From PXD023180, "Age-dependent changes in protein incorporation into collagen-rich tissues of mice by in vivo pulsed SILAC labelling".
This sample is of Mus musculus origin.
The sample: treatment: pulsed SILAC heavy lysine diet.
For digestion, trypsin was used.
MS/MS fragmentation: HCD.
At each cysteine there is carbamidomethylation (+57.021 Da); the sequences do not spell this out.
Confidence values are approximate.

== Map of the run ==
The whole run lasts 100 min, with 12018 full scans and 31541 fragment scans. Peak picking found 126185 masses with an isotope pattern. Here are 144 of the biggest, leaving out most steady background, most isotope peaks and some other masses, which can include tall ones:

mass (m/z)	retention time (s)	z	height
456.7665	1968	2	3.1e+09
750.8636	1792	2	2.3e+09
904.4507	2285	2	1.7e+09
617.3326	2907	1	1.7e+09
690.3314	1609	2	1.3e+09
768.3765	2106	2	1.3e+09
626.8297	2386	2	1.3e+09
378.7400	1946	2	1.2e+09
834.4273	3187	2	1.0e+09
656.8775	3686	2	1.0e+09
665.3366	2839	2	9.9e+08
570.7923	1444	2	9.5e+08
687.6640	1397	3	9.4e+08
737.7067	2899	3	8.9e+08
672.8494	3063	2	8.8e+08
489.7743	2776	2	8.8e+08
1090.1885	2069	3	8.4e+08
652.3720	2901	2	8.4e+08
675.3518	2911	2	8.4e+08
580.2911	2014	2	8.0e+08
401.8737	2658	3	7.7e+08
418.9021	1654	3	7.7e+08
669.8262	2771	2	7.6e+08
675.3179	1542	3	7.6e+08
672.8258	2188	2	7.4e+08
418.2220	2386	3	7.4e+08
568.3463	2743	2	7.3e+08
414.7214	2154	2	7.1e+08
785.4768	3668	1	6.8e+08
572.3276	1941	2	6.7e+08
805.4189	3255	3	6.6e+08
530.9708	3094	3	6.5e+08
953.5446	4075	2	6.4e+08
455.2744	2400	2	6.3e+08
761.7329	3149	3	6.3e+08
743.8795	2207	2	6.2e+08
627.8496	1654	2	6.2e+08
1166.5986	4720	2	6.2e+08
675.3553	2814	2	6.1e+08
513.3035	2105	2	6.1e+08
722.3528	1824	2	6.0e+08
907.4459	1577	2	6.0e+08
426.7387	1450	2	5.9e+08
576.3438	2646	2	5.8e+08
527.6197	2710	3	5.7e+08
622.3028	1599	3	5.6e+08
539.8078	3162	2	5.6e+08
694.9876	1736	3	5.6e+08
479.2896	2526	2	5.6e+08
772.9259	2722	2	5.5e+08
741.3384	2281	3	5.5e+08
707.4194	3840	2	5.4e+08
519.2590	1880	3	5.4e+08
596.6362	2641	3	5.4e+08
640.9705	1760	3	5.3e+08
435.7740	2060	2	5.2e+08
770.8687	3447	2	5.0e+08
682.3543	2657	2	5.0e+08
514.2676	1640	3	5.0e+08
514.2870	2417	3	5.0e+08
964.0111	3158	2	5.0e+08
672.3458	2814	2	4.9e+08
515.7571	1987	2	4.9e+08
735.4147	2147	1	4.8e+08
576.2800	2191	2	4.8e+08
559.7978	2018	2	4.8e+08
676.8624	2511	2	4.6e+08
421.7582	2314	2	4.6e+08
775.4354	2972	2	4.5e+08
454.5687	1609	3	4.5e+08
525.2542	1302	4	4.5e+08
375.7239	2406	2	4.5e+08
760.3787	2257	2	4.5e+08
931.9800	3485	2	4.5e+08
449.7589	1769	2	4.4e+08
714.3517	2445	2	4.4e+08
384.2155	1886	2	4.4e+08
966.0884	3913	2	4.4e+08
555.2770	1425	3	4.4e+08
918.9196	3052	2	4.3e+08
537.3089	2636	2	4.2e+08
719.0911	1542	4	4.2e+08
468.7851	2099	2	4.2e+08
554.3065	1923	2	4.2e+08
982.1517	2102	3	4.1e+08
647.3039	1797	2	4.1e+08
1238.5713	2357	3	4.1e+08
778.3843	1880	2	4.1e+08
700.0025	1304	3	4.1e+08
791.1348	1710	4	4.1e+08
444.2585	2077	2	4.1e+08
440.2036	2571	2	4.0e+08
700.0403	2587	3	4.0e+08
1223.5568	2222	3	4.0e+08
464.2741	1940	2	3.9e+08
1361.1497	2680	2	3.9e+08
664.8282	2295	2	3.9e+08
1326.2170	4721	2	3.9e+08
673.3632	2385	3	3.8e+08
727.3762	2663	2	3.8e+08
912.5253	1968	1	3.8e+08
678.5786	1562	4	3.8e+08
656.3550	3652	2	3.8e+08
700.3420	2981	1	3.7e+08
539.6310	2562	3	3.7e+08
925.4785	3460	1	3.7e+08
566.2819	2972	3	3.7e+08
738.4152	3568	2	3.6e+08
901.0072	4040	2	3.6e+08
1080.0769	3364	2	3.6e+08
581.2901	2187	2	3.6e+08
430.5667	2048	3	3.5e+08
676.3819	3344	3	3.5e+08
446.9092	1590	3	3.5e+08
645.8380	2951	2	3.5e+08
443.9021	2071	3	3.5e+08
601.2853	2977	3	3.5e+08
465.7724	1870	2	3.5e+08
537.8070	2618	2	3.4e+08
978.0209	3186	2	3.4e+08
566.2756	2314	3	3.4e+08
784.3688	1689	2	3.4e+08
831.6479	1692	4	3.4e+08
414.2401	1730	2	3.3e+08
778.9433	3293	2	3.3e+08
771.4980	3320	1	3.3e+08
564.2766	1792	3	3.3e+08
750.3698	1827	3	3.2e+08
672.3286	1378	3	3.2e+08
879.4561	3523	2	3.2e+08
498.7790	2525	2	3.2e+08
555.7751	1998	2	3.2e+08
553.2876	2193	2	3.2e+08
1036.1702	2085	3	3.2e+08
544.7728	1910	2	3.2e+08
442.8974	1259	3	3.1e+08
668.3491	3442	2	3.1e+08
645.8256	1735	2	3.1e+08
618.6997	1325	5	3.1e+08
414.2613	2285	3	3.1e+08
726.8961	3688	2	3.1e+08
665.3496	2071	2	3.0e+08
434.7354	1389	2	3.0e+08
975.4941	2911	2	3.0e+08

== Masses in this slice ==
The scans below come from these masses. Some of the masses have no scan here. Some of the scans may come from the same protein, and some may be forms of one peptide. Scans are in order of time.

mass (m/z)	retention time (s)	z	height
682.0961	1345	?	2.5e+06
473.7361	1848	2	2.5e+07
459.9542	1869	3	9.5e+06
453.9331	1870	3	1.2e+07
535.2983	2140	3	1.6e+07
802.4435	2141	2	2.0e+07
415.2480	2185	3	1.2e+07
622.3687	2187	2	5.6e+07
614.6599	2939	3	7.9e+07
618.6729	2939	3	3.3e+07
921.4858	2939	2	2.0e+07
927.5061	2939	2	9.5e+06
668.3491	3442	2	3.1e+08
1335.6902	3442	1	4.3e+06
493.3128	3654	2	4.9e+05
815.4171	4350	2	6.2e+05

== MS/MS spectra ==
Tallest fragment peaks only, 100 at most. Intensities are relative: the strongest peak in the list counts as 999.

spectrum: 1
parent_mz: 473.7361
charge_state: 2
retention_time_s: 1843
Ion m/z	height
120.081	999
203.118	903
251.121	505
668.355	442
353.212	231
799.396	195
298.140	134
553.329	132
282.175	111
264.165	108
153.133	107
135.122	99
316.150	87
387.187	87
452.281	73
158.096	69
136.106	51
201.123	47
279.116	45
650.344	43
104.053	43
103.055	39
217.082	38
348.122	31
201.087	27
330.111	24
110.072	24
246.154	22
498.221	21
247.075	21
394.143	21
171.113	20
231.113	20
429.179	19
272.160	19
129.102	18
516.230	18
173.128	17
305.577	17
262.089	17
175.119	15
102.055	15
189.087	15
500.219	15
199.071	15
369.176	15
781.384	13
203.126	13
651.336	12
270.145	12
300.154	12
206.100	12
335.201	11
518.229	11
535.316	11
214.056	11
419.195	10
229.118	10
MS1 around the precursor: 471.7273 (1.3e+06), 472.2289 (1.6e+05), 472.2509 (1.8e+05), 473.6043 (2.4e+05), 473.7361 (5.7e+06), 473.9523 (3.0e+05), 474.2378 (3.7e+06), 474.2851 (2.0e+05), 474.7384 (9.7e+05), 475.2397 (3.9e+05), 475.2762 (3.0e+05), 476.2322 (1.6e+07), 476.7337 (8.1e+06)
Peak identities: y1 (153.133), y2 (282.175), y3 (353.212), y4 (452.281), y5 (553.329), y6 (668.355), y7 (799.396), b2 (279.116), b3 (394.143), y1-H2O (135.122), y1-NH3 (136.106), y2-H2O (264.165), y3-H2O (335.201), y5-H2O (535.316), y6-H2O (650.344), y7-H2O (781.384), a2 (251.121), int. VA (171.113), int. TV-CO (173.128), int. DT-CO (189.087), int. DT-H2O (199.071), int. AE (201.087), int. TV (201.123), int. DT (217.082), int. MD (247.075), int. TVA (272.160), int. DTV-H2O (298.140), int. VAE (300.154), int. DTV (316.150), int. MDT-H2O (330.111), int. MDT (348.122), int. DTVA (387.187), immonium E (102.055), immonium M (104.053), immonium F (120.081)
Putative IDs:
1) FMDTVAEK[Label:13C(6)]: confident
From: Clusterin (Clu, Q06890)

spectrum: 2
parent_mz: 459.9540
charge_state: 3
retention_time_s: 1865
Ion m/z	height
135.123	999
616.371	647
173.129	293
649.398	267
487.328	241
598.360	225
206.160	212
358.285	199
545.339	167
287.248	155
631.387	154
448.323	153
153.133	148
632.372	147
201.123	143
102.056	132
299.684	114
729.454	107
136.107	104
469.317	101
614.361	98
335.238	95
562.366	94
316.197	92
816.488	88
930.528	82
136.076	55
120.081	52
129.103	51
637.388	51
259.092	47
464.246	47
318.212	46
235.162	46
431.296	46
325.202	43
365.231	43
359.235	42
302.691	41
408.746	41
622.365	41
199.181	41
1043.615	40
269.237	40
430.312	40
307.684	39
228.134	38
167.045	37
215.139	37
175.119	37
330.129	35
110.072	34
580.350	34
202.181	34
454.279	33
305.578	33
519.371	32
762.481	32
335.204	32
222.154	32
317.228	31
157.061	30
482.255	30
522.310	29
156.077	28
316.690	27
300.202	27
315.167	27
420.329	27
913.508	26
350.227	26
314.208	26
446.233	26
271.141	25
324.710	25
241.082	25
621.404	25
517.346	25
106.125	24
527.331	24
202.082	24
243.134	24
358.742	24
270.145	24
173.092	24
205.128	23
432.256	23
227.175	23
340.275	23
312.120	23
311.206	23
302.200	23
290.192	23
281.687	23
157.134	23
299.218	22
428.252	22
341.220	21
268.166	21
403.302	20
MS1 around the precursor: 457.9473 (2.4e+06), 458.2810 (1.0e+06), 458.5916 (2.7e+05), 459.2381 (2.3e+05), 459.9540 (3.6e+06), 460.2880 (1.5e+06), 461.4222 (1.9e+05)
Peak identities: y1 (153.133), y2 (287.248), y3 (358.285), y4 (487.328), y5 (616.371), y6 (729.454), y6(2+) (365.231), y7 (816.488), y7(2+) (408.746), y8 (930.528), y9 (1043.615), y9(2+) (522.310), y11(2+) (622.365), b2 (222.154), b3 (335.238), b4 (448.323), b5 (562.366), b5(2+) (281.687), b6 (649.398), b6(2+) (325.202), b7 (762.481), y1-H2O (135.123), y1-NH3 (136.107), y2-H2O (269.237), y3-H2O (340.275), y4-H2O (469.317), y4-H2O(2+) (235.162), y5-H2O (598.360), y5-H2O(2+) (299.684), y8-NH3 (913.508), b2-NH3 (205.128), b3-H2O (317.228), b3-NH3 (318.212), b4-H2O (430.312), b4-NH3 (431.296), b5-NH3 (545.339), b6-H2O (631.387), b6-NH3 (632.372), b6-H2O(2+) (316.197), b6-NH3(2+) (316.690), a4 (420.329), a6 (621.404), parent-NH3(3+) (454.279), int. SL-CO (173.129), int. LL-CO (199.181), int. SL (201.123), int. NS (202.082), int. AK[Label:13C(6)] (206.160), int. LE-CO (215.139), int. LL (227.175), int. LN (228.134), int. EE-H2O (241.082), int. LE (243.134), int. EE (259.092), int. EEA-H2O (312.120), int. SLL (314.208), int. LNS (315.167), int. EEA (330.129), int. EAK[Label:13C(6)] (335.204), int. LLN (341.220), int. SLLN (428.252), int. EEAK[Label:13C(6)] (464.246), immonium E (102.056)
Putative IDs:
1) K[Label:13C(6)]SLLNSLEEAK[Label:13C(6)]K[Label:13C(6)]: confident
From: Clusterin (Clu, Q06890)

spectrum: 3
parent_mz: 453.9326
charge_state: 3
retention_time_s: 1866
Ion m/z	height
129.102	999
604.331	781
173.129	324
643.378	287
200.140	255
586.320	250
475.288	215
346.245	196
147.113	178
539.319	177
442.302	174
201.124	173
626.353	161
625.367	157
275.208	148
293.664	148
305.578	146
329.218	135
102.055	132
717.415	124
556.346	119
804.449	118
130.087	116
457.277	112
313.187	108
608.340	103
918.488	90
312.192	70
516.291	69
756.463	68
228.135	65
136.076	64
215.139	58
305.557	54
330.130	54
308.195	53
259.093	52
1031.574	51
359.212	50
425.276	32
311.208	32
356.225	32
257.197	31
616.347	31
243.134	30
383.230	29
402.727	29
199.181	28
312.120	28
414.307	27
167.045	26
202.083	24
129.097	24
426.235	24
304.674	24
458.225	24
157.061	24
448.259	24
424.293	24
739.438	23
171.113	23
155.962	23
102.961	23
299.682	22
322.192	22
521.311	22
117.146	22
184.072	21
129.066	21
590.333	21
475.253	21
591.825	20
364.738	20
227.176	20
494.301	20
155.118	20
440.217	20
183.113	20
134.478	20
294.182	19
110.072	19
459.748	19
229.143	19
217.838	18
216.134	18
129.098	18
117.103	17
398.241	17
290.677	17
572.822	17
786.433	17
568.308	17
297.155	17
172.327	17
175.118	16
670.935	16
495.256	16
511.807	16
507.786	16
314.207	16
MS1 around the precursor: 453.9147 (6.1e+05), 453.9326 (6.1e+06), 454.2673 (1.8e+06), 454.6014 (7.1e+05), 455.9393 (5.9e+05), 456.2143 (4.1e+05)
Peak identities: y1 (147.113), y2 (275.208), y3 (346.245), y4 (475.288), y5 (604.331), y6 (717.415), y6(2+) (359.212), y7 (804.449), y7(2+) (402.727), y8 (918.488), y8(2+) (459.748), y9 (1031.574), y9(2+) (516.291), y11(2+) (616.347), b2 (216.134), b3 (329.218), b4 (442.302), b5 (556.346), b6 (643.378), b6(2+) (322.192), b7 (756.463), y1-H2O (129.102), y1-NH3 (130.087), y2-H2O (257.197), y4-H2O (457.277), y4-H2O(2+) (229.143), y5-H2O (586.320), y5-H2O(2+) (293.664), y7-H2O (786.433), b3-H2O (311.208), b3-NH3 (312.192), b4-H2O (424.293), b4-NH3 (425.276), b5-NH3 (539.319), b6-H2O (625.367), b6-NH3 (626.353), b6-H2O(2+) (313.187), b7-NH3 (739.438), a4 (414.307), parent-NH3(3+) (448.259), int. SL-CO (173.129), int. SL-H2O (183.113), int. NS-H2O (184.072), int. LL-CO (199.181), int. AK (200.140), int. SL (201.124), int. NS (202.083), int. LE-CO (215.139), int. LL (227.176), int. LN (228.135), int. LE (243.134), int. EE (259.093), int. EEA-H2O (312.120), int. SLL (314.207), int. EEA (330.130), int. EEAK (458.225), immonium E (102.055)
Putative IDs:
1) KSLLNSLEEAKK: confident
From: Clusterin (Clu, Q06890)

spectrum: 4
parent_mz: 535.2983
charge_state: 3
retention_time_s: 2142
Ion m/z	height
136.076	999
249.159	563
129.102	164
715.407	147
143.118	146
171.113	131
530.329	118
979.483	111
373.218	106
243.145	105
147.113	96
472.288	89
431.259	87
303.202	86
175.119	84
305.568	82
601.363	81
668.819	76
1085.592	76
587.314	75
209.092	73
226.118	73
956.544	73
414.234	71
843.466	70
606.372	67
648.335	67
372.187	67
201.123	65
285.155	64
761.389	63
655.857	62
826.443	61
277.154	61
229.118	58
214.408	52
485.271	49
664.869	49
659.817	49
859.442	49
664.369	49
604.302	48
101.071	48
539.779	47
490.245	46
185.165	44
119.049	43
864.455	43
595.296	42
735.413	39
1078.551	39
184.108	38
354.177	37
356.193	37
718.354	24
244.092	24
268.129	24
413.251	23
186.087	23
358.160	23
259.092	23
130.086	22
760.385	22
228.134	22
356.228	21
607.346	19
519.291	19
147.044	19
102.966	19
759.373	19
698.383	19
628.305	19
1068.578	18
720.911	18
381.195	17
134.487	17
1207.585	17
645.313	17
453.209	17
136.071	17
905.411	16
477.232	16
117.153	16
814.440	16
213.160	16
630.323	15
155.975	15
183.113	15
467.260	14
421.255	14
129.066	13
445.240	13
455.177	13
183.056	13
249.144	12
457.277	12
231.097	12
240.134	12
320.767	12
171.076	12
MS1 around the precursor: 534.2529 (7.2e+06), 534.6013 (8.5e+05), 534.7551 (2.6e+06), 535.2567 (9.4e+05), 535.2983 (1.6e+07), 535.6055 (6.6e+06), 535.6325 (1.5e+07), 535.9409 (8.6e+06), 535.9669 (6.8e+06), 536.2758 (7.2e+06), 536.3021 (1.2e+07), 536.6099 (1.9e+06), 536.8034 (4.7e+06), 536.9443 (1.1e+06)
Peak identities: y1 (147.113), y3 (303.202), y4 (431.259), y5 (530.329), y6 (601.363), y7 (715.407), y8 (843.466), y9 (956.544), y10 (1085.592), y11(2+) (607.346), y12(2+) (664.369), y13(2+) (720.911), b2 (277.154), b4 (519.291), b5 (648.335), b7(2+) (445.240), b10(2+) (587.314), y1-H2O (129.102), y1-NH3 (130.086), y4-H2O (413.251), y4-NH3 (414.234), y7-NH3 (698.383), y8-NH3 (826.443), y10-NH3 (1068.578), y12-NH3(2+) (655.857), b5-H2O (630.323), a2 (249.159), int. AV-CO (143.118), int. AV (171.113), int. NA (186.087), int. IN (228.134), int. NK (243.145), int. NAV (285.155), int. NKE-H2O (354.177), int. IQN (356.193), int. INK (356.228), int. NKE (372.187), int. INKE (485.271), immonium Q (101.071), immonium Y (136.076), y12(2+) 13C (664.869)
Putative IDs:
1) YINKEIQNAVQGVK: confident
From: Clusterin (Clu, Q06890)

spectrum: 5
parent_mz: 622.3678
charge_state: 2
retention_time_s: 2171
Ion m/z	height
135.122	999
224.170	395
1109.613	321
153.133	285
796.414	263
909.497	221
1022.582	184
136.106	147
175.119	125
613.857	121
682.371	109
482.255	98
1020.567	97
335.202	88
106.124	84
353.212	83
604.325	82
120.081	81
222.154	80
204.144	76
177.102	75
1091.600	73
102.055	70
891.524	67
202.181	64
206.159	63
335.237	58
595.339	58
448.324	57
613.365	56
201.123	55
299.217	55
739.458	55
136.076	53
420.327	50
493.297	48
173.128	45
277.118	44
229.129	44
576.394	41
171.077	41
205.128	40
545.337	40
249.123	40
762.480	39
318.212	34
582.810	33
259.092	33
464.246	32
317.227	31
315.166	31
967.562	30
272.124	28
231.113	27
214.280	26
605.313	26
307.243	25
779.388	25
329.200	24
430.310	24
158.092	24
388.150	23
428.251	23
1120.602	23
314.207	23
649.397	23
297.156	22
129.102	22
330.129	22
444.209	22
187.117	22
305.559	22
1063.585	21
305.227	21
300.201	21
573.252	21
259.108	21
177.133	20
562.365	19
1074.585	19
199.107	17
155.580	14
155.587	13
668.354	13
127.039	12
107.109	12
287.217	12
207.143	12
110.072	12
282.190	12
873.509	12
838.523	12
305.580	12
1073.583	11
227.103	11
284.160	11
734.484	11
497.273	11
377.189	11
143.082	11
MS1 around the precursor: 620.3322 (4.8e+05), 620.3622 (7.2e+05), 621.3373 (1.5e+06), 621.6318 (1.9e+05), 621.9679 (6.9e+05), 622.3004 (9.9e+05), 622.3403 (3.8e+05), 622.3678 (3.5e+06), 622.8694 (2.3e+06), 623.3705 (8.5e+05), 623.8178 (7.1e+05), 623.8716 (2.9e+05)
Compared with scan 2, this peptide measures about 134.12 Da lighter. Shared peaks include that scan's b2, b3, b4, b5, b6, b7 and y1. Shifted by that mass: that scan's y3 to 224.170 (y2 here), y4 to 353.212 (y3 here), y5 to 482.255 (y4 here), y6 to 595.339 (y5 here), y7 to 682.371 (y6 here).
Peak identities: y1 (153.133), y2 (224.170), y3 (353.212), y4 (482.255), y5 (595.339), y6 (682.371), y7 (796.414), y8 (909.497), y9 (1022.582), y10 (1109.613), b2 (222.154), b3 (335.237), b4 (448.324), b5 (562.365), b6 (649.397), b7 (762.480), b8 (891.524), b9 (1020.567), b10 (1091.600), y1-H2O (135.122), y1-NH3 (136.106), y2-H2O (206.159), y2-NH3 (207.143), y3-H2O (335.202), y4-H2O (464.246), y7-NH3 (779.388), b2-H2O (204.144), b2-NH3 (205.128), b3-H2O (317.227), b3-NH3 (318.212), b4-H2O (430.310), b5-NH3 (545.337), b8-H2O (873.509), b10-H2O (1073.583), b10-NH3 (1074.585), a3 (307.243), a4 (420.327), a7 (734.484), parent-H2O(2+) (613.365), parent-NH3(2+) (613.857), int. SL-CO (173.128), int. SL (201.123), int. EE (259.092), int. LNS-H2O (297.156), int. SLL (314.207), int. LNS (315.166), int. EEA (330.129), int. SLLN (428.251), int. NSLE (444.209), immonium E (102.055)
Putative IDs:
1) K[Label:13C(6)]SLLNSLEEAK[Label:13C(6)]: confident
From: Clusterin (Clu, Q06890)

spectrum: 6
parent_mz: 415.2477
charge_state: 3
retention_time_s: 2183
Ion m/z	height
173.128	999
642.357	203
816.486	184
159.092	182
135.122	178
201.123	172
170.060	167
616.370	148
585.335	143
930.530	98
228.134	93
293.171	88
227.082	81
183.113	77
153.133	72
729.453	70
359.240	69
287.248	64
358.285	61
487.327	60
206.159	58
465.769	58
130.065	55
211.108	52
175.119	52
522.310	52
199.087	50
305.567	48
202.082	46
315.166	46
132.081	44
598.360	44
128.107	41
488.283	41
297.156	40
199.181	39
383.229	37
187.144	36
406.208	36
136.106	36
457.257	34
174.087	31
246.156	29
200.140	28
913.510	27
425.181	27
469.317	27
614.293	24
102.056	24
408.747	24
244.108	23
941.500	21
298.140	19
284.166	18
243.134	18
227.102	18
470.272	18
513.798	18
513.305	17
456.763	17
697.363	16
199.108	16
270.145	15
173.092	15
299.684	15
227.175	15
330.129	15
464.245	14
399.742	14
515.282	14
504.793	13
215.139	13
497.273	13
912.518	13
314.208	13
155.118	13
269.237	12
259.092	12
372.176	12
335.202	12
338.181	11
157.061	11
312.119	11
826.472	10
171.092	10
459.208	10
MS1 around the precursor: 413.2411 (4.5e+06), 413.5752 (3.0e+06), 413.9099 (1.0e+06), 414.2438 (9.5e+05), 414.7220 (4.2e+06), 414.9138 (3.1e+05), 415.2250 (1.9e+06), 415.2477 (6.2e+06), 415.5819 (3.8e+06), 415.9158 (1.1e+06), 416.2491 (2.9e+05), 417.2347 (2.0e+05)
Relative to scan 2, the neutral mass is about 134.12 Da lighter. The peaks in common include scan 2's y3, y4, y5, y6, y7, y7(2+), y8 and y9(2+). Moved by the same mass: that scan's b3 to 201.123 (b2 here), b4 to 314.208 (b3 here), b6 to 515.282 (b5 here).
Peak identities: y1 (153.133), y2 (287.248), y3 (358.285), y4 (487.327), y5 (616.370), y6 (729.453), y7 (816.486), y7(2+) (408.747), y8 (930.530), y8(2+) (465.769), y9(2+) (522.310), b2 (201.123), b3 (314.208), b5 (515.282), y1-H2O (135.122), y1-NH3 (136.106), y2-H2O (269.237), y4-H2O (469.317), y5-H2O (598.360), y5-H2O(2+) (299.684), y7-H2O(2+) (399.742), y8-H2O (912.518), y8-NH3 (913.510), y8-H2O(2+) (456.763), y8-NH3(2+) (457.257), y9-H2O(2+) (513.305), y9-NH3(2+) (513.798), b2-H2O (183.113), b5-H2O (497.273), a2 (173.128), int. NS-CO (174.087), int. LL-CO (199.181), int. LN-CO (200.140), int. NS (202.082), int. AK[Label:13C(6)] (206.159), int. LE-CO (215.139), int. LL (227.175), int. LN (228.134), int. LE (243.134), int. EE (259.092), int. LNS-H2O (297.156), int. EEA-H2O (312.119), int. LNS (315.166), int. EEA (330.129), int. EAK[Label:13C(6)] (335.202), int. LEE (372.176), int. SLEE (459.208), int. EEAK[Label:13C(6)] (464.245), immonium E (102.056)
Putative IDs:
1) SLLNSLEEAK[Label:13C(6)]K[Label:13C(6)]: confident
From: Clusterin (Clu, Q06890)

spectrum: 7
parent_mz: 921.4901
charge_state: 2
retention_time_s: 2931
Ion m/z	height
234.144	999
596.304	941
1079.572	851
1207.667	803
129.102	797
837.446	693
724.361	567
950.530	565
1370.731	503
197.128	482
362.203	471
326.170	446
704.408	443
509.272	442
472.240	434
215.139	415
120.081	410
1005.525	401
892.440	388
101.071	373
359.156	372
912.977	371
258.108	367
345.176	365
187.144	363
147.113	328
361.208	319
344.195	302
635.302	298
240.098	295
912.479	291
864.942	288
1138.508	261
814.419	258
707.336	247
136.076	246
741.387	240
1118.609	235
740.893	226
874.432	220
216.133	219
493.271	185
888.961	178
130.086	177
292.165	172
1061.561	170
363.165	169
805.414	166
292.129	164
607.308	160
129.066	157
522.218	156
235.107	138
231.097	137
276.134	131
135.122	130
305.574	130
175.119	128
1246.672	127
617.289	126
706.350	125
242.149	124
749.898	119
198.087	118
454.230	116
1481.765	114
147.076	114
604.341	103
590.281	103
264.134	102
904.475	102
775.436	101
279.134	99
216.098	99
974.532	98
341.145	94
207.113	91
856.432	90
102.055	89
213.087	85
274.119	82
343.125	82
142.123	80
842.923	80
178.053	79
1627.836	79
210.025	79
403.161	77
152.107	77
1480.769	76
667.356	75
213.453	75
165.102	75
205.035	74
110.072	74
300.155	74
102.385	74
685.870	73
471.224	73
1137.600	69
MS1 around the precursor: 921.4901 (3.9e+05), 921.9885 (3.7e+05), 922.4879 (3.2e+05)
Peak identities: y1 (147.113), y2 (234.144), y3 (362.203), y4 (509.272), y5 (596.304), y6 (724.361), y7 (837.446), y8 (950.530), y9 (1079.572), y10 (1207.667), y10(2+) (604.341), y11 (1370.731), y11(2+) (685.870), y12(2+) (749.898), y13 (1627.836), y13(2+) (814.419), y14(2+) (864.942), b2 (215.139), b4 (472.240), b5 (635.302), b7 (892.440), b8 (1005.525), b9 (1118.609), b10 (1246.672), b11(2+) (667.356), b12 (1480.769), b12(2+) (740.893), y1-H2O (129.102), y1-NH3 (130.086), y2-H2O (216.133), y3-H2O (344.195), y3-NH3 (345.176), y6-H2O (706.350), y6-NH3 (707.336), y9-H2O (1061.561), y12-NH3 (1481.765), y12-NH3(2+) (741.387), y13-H2O(2+) (805.414), y14-NH3(2+) (856.432), b2-H2O (197.128), b3-H2O (326.170), b4-H2O (454.230), b5-H2O (617.289), b7-H2O (874.432), a2 (187.144), a5 (607.308), parent-H2O(2+) (912.479), parent-NH3(2+) (912.977), int. QS-H2O (198.087), int. SF-CO (207.113), int. TE-H2O (213.087), int. QS (216.098), int. TE (231.097), int. SF (235.107), int. EQ-H2O (240.098), int. LQ (242.149), int. EQ (258.108), int. QY-CO (264.134), int. FQ (276.134), int. QY (292.129), int. YK (292.165), int. TEQ-H2O (341.145), int. TEQ (359.156), int. QSF (363.165), int. TEQY (522.218), immonium Q (101.071), immonium E (102.055), immonium F (120.081), immonium Y (136.076)
Putative IDs:
1) LTEQYKELLQSFQSK: confident
From: Clusterin (Clu, Q06890)

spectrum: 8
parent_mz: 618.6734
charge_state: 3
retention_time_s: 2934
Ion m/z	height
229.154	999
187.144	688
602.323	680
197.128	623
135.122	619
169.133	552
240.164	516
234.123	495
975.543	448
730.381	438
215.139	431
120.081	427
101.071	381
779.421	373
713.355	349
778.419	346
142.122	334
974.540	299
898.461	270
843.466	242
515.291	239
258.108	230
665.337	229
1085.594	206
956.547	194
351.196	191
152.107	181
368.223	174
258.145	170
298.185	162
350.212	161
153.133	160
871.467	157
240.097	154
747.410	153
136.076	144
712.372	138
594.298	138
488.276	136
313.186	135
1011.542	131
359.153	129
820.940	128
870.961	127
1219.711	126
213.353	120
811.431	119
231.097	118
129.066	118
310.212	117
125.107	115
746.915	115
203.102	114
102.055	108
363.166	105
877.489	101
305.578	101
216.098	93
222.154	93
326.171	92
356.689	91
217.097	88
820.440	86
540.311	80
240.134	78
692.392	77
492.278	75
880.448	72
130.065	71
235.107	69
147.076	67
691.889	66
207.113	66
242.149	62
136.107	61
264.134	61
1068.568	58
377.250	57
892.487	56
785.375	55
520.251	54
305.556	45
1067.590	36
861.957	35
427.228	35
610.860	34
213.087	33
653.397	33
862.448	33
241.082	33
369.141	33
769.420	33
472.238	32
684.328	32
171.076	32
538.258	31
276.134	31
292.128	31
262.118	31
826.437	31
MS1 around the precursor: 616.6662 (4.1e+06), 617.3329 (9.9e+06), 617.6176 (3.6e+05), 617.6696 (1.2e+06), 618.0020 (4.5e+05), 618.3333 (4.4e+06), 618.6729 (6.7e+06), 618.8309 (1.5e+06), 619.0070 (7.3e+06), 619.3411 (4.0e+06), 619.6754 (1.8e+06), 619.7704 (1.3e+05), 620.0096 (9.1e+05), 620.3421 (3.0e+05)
Compared with scan 7, this peptide measures about 12.03 Da heavier. Shared peaks include scan 7's b2 and b4. Shifted by that mass, divided by the ion's charge: scan 7's y10 to 1219.711, y11(2+) to 691.889, y13(2+) to 820.440, y14(2+) to 870.961.
Peak identities: y1 (153.133), y2 (240.164), y3 (368.223), y4 (515.291), y5 (602.323), y6 (730.381), y7 (843.466), y8 (956.547), y9 (1085.594), y10 (1219.711), y11(2+) (691.889), y13(2+) (820.440), y14(2+) (870.961), b2 (215.139), b4 (472.238), b6 (769.420), b7 (898.461), b8 (1011.542), y1-H2O (135.122), y1-NH3 (136.107), y2-H2O (222.154), y3-H2O (350.212), y3-NH3 (351.196), y6-H2O (712.372), y6-NH3 (713.355), y6-H2O(2+) (356.689), y7-NH3 (826.437), y9-H2O (1067.590), y9-NH3 (1068.568), y12-H2O(2+) (746.915), y12-NH3(2+) (747.410), y13-H2O(2+) (811.431), y14-H2O(2+) (861.957), y14-NH3(2+) (862.448), b2-H2O (197.128), b3-H2O (326.171), b7-H2O (880.448), a2 (187.144), int. TE-CO (203.102), int. SF-CO (207.113), int. TE-H2O (213.087), int. QS (216.098), int. SF-H2O (217.097), int. TE (231.097), int. SF (235.107), int. EQ-H2O (240.097), int. LQ (242.149), int. EQ (258.108), int. QY-CO (264.134), int. FQ (276.134), int. QY (292.128), int. YK[Label:13C(6)] (298.185), int. TEQ (359.153), int. QSF (363.166), int. K[Label:13C(6)]EL (377.250), int. YK[Label:13C(6)]E (427.228), int. YK[Label:13C(6)]EL (540.311), immonium Q (101.071), immonium E (102.055), immonium F (120.081), immonium Y (136.076), y11(2+) 13C (692.392), y13(2+) 13C (820.940), y14(2+) 13C (871.467)
Putative IDs:
1) LTEQYK[Label:13C(6)]ELLQSFQSK[Label:13C(6)]: confident
From: Clusterin (Clu, Q06890)

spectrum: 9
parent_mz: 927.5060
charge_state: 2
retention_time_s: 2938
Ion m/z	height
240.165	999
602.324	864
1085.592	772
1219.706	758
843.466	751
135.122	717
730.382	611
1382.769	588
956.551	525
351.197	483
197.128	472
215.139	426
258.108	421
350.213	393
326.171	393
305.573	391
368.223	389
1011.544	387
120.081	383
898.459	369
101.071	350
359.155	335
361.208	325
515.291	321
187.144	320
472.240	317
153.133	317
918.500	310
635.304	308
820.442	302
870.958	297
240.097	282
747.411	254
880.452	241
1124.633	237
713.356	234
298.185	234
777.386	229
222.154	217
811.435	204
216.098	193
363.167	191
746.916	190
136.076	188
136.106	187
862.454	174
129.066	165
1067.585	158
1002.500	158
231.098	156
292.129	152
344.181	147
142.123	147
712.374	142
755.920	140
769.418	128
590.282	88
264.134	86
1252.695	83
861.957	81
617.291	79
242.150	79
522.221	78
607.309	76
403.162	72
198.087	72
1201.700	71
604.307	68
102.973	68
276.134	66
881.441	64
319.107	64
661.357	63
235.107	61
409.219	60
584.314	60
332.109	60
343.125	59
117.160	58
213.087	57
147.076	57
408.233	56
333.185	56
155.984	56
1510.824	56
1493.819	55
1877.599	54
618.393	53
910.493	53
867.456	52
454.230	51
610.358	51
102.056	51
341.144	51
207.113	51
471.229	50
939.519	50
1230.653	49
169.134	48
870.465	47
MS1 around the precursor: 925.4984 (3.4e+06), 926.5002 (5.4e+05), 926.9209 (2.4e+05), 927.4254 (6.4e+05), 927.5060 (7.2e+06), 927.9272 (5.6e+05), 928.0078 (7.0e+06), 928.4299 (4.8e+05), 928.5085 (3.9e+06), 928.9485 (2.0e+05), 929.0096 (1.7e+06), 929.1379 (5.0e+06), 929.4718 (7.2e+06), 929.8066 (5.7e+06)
The same neutral mass as scan 8, at another charge and at about the same time. Recurring here: that scan's y5, y6, y7, y8, y9, y10, y13(2+) and y14(2+).
Peak identities: y1 (153.133), y2 (240.165), y3 (368.223), y4 (515.291), y5 (602.324), y6 (730.382), y7 (843.466), y8 (956.551), y9 (1085.592), y10 (1219.706), y10(2+) (610.358), y11 (1382.769), y12 (1510.824), y12(2+) (755.920), y13(2+) (820.442), y14(2+) (870.958), b2 (215.139), b3 (344.181), b4 (472.240), b5 (635.304), b6 (769.418), b7 (898.459), b8 (1011.544), b9 (1124.633), b10 (1252.695), y1-H2O (135.122), y1-NH3 (136.106), y2-H2O (222.154), y3-H2O (350.213), y3-NH3 (351.197), y5-H2O (584.314), y6-H2O (712.374), y6-NH3 (713.356), y8-NH3 (939.519), y9-H2O (1067.585), y10-H2O (1201.700), y12-H2O(2+) (746.916), y12-NH3(2+) (747.411), y13-H2O(2+) (811.435), y14-H2O(2+) (861.957), y14-NH3(2+) (862.454), b2-H2O (197.128), b3-H2O (326.171), b4-H2O (454.230), b5-H2O (617.291), b7-H2O (880.452), b7-NH3 (881.441), b11-H2O(2+) (661.357), a2 (187.144), a5 (607.309), a7 (870.465), parent-H2O(2+) (918.500), int. QS-H2O (198.087), int. SF-CO (207.113), int. TE-H2O (213.087), int. QS (216.098), int. TE (231.098), int. SF (235.107), int. EQ-H2O (240.097), int. LQ (242.150), int. EQ (258.108), int. QY-CO (264.134), int. FQ (276.134), int. QY (292.129), int. YK[Label:13C(6)] (298.185), int. TEQ-H2O (341.144), int. TEQ (359.155), int. QSF (363.167), int. TEQY (522.221), immonium Q (101.071), immonium E (102.056), immonium F (120.081), immonium Y (136.076)
Putative IDs:
1) LTEQYK[Label:13C(6)]ELLQSFQSK[Label:13C(6)]: confident
From: Clusterin (Clu, Q06890)

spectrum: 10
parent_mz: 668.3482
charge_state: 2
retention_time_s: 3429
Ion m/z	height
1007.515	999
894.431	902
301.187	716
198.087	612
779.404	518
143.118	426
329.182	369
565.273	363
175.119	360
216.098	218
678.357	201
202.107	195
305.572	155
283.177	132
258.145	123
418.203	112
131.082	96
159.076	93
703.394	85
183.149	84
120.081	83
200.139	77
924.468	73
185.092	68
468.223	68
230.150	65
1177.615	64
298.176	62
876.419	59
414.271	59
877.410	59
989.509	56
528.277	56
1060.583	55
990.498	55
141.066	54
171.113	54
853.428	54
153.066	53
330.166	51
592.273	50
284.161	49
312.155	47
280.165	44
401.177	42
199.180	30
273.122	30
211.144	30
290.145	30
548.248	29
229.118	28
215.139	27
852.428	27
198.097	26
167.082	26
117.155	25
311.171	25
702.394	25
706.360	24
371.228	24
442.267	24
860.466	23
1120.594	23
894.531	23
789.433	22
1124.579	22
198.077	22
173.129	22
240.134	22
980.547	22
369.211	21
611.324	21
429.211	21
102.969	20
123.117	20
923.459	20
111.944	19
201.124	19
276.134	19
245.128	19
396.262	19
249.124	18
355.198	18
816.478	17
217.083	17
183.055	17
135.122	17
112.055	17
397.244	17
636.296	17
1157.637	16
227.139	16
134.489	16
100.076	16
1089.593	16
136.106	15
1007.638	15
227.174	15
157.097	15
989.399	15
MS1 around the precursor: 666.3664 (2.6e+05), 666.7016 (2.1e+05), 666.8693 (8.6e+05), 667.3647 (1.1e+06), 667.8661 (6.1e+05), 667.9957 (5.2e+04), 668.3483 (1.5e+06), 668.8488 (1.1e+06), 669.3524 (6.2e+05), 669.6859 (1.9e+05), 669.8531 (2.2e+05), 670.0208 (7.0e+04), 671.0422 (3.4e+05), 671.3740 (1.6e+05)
Peak identities: y1 (175.119), y2 (290.145), y3 (418.203), y4 (565.273), y5 (678.357), y6 (779.404), y7 (894.431), y8 (1007.515), y9 (1120.594), y10 (1177.615), b2 (159.076), b3 (216.098), b4 (329.182), b5 (442.267), y2-NH3 (273.122), y3-NH3 (401.177), y4-NH3 (548.248), y7-H2O (876.419), y7-NH3 (877.410), y8-H2O (989.509), b2-H2O (141.066), b3-H2O (198.087), b4-H2O (311.171), a2 (131.082), a4 (301.187), a5 (414.271), int. GI-CO (143.118), int. GI (171.113), int. II-CO (199.180), int. ID-CO (201.124), int. TL (215.139), int. DT (217.083), int. II (227.174), int. ID (229.118), int. SGI-H2O (240.134), int. SGI (258.145), int. FQ (276.134), int. IDT-H2O (312.155), int. IDT (330.166), int. SGII (371.228), immonium F (120.081), y8-H2O 13C (990.498)
Putative IDs:
1) ASGIIDTLFQDR: confident
From: Clusterin (Clu, Q06890)

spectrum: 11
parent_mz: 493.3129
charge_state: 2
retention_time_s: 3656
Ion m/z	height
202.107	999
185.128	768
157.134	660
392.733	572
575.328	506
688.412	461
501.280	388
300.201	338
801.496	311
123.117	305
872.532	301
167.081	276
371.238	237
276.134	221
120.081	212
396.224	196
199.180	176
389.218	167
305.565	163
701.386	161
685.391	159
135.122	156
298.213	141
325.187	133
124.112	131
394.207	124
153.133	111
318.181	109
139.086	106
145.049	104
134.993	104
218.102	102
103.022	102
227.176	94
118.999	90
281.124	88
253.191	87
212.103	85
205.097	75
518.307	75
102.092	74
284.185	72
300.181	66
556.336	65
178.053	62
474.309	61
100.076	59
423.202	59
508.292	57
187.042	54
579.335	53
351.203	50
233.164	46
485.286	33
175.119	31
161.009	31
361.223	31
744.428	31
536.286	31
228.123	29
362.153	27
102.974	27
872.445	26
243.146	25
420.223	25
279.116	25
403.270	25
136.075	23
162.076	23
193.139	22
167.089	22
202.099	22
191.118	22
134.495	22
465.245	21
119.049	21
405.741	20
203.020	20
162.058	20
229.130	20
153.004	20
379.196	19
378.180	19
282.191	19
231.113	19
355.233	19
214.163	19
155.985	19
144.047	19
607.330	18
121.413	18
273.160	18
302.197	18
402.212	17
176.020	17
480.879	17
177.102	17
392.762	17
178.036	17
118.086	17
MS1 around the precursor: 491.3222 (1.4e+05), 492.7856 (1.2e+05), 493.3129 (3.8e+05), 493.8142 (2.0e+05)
Peak identities: y1 (153.133), y2 (300.201), y3 (371.238), y4 (518.307), y5 (575.328), y6 (688.412), y7 (801.496), y8 (872.532), b2 (185.128), b3 (298.213), y1-H2O (135.122), y2-H2O (282.191), y4-NH3 (501.280), a2 (157.134), int. GF-CO (177.102), int. IL-CO (199.180), int. GF (205.097), int. IL (227.176), int. GFA (276.134), int. LGF (318.181), int. AILG (355.233), int. LGFA (389.218), int. GFAF (423.202), immonium F (120.081)
Putative IDs:
1) IAILGFAFK[Label:13C(6)]: confident
From: UDP-glucose 6-dehydrogenase (Ugdh, O70475)

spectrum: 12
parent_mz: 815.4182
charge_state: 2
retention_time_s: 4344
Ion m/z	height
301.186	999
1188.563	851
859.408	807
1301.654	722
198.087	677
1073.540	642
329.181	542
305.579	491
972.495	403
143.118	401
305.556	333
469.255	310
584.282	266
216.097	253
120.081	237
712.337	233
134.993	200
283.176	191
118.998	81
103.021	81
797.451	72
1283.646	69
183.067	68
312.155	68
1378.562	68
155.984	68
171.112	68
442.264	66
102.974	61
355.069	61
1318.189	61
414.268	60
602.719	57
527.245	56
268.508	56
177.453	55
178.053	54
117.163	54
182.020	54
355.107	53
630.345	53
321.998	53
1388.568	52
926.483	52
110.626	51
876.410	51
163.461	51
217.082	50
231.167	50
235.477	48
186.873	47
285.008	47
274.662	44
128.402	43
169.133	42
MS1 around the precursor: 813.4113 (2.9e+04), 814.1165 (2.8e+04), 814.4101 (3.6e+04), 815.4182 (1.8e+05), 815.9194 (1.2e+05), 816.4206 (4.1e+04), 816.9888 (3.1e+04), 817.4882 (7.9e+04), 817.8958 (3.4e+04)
Against scan 10, this peptide measures about 294.14 Da heavier. Recurring here: scan 10's b3, b4 and b5. Shifted by that mass: that scan's y1 to 469.255 (y3 here), y2 to 584.282 (y4 here), y3 to 712.337 (y5 here), y4 to 859.408 (y6 here), y5 to 972.495 (y7 here).
Peak identities: y3 (469.255), y4 (584.282), y5 (712.337), y6 (859.408), y7 (972.495), y8 (1073.540), y9 (1188.563), y10 (1301.654), b3 (216.097), b4 (329.181), b5 (442.264), y10-H2O (1283.646), b3-H2O (198.087), a4 (301.186), a5 (414.268), int. GI-CO (143.118), int. GI (171.112), int. DT (217.082), immonium F (120.081)
Putative IDs:
1) ASGIIDTLFQDRFF: confident
From: Clusterin (Clu, Q06890)

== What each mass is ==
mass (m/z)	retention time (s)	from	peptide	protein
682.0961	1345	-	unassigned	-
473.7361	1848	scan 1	FMDTVAEK[Label:13C(6)]	Clu
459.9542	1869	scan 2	K[Label:13C(6)]SLLNSLEEAK[Label:13C(6)]K[Label:13C(6)]	Clu
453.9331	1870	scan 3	KSLLNSLEEAKK	Clu
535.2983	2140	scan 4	YINKEIQNAVQGVK	Clu
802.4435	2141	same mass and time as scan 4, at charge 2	YINKEIQNAVQGVK	Clu
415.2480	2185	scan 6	SLLNSLEEAK[Label:13C(6)]K[Label:13C(6)]	Clu
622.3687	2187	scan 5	K[Label:13C(6)]SLLNSLEEAK[Label:13C(6)]	Clu
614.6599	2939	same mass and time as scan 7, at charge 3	LTEQYKELLQSFQSK	Clu
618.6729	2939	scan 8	LTEQYK[Label:13C(6)]ELLQSFQSK[Label:13C(6)]	Clu
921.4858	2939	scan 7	LTEQYKELLQSFQSK	Clu
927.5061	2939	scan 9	LTEQYK[Label:13C(6)]ELLQSFQSK[Label:13C(6)]	Clu
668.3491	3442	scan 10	ASGIIDTLFQDR	Clu
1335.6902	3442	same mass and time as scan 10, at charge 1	ASGIIDTLFQDR	Clu
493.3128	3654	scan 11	IAILGFAFK[Label:13C(6)]	Ugdh
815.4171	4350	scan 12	ASGIIDTLFQDRFF	Clu

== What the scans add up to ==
- Scans 1, 2, 3, 4, 5, 6, 7, 8, 9, 10 and 12: 8 peptides of Clusterin (Clu, Q06890). These scans cover residues 40-53, 67-78, 182-195, 336-350 and 429-436 of its 448 residues.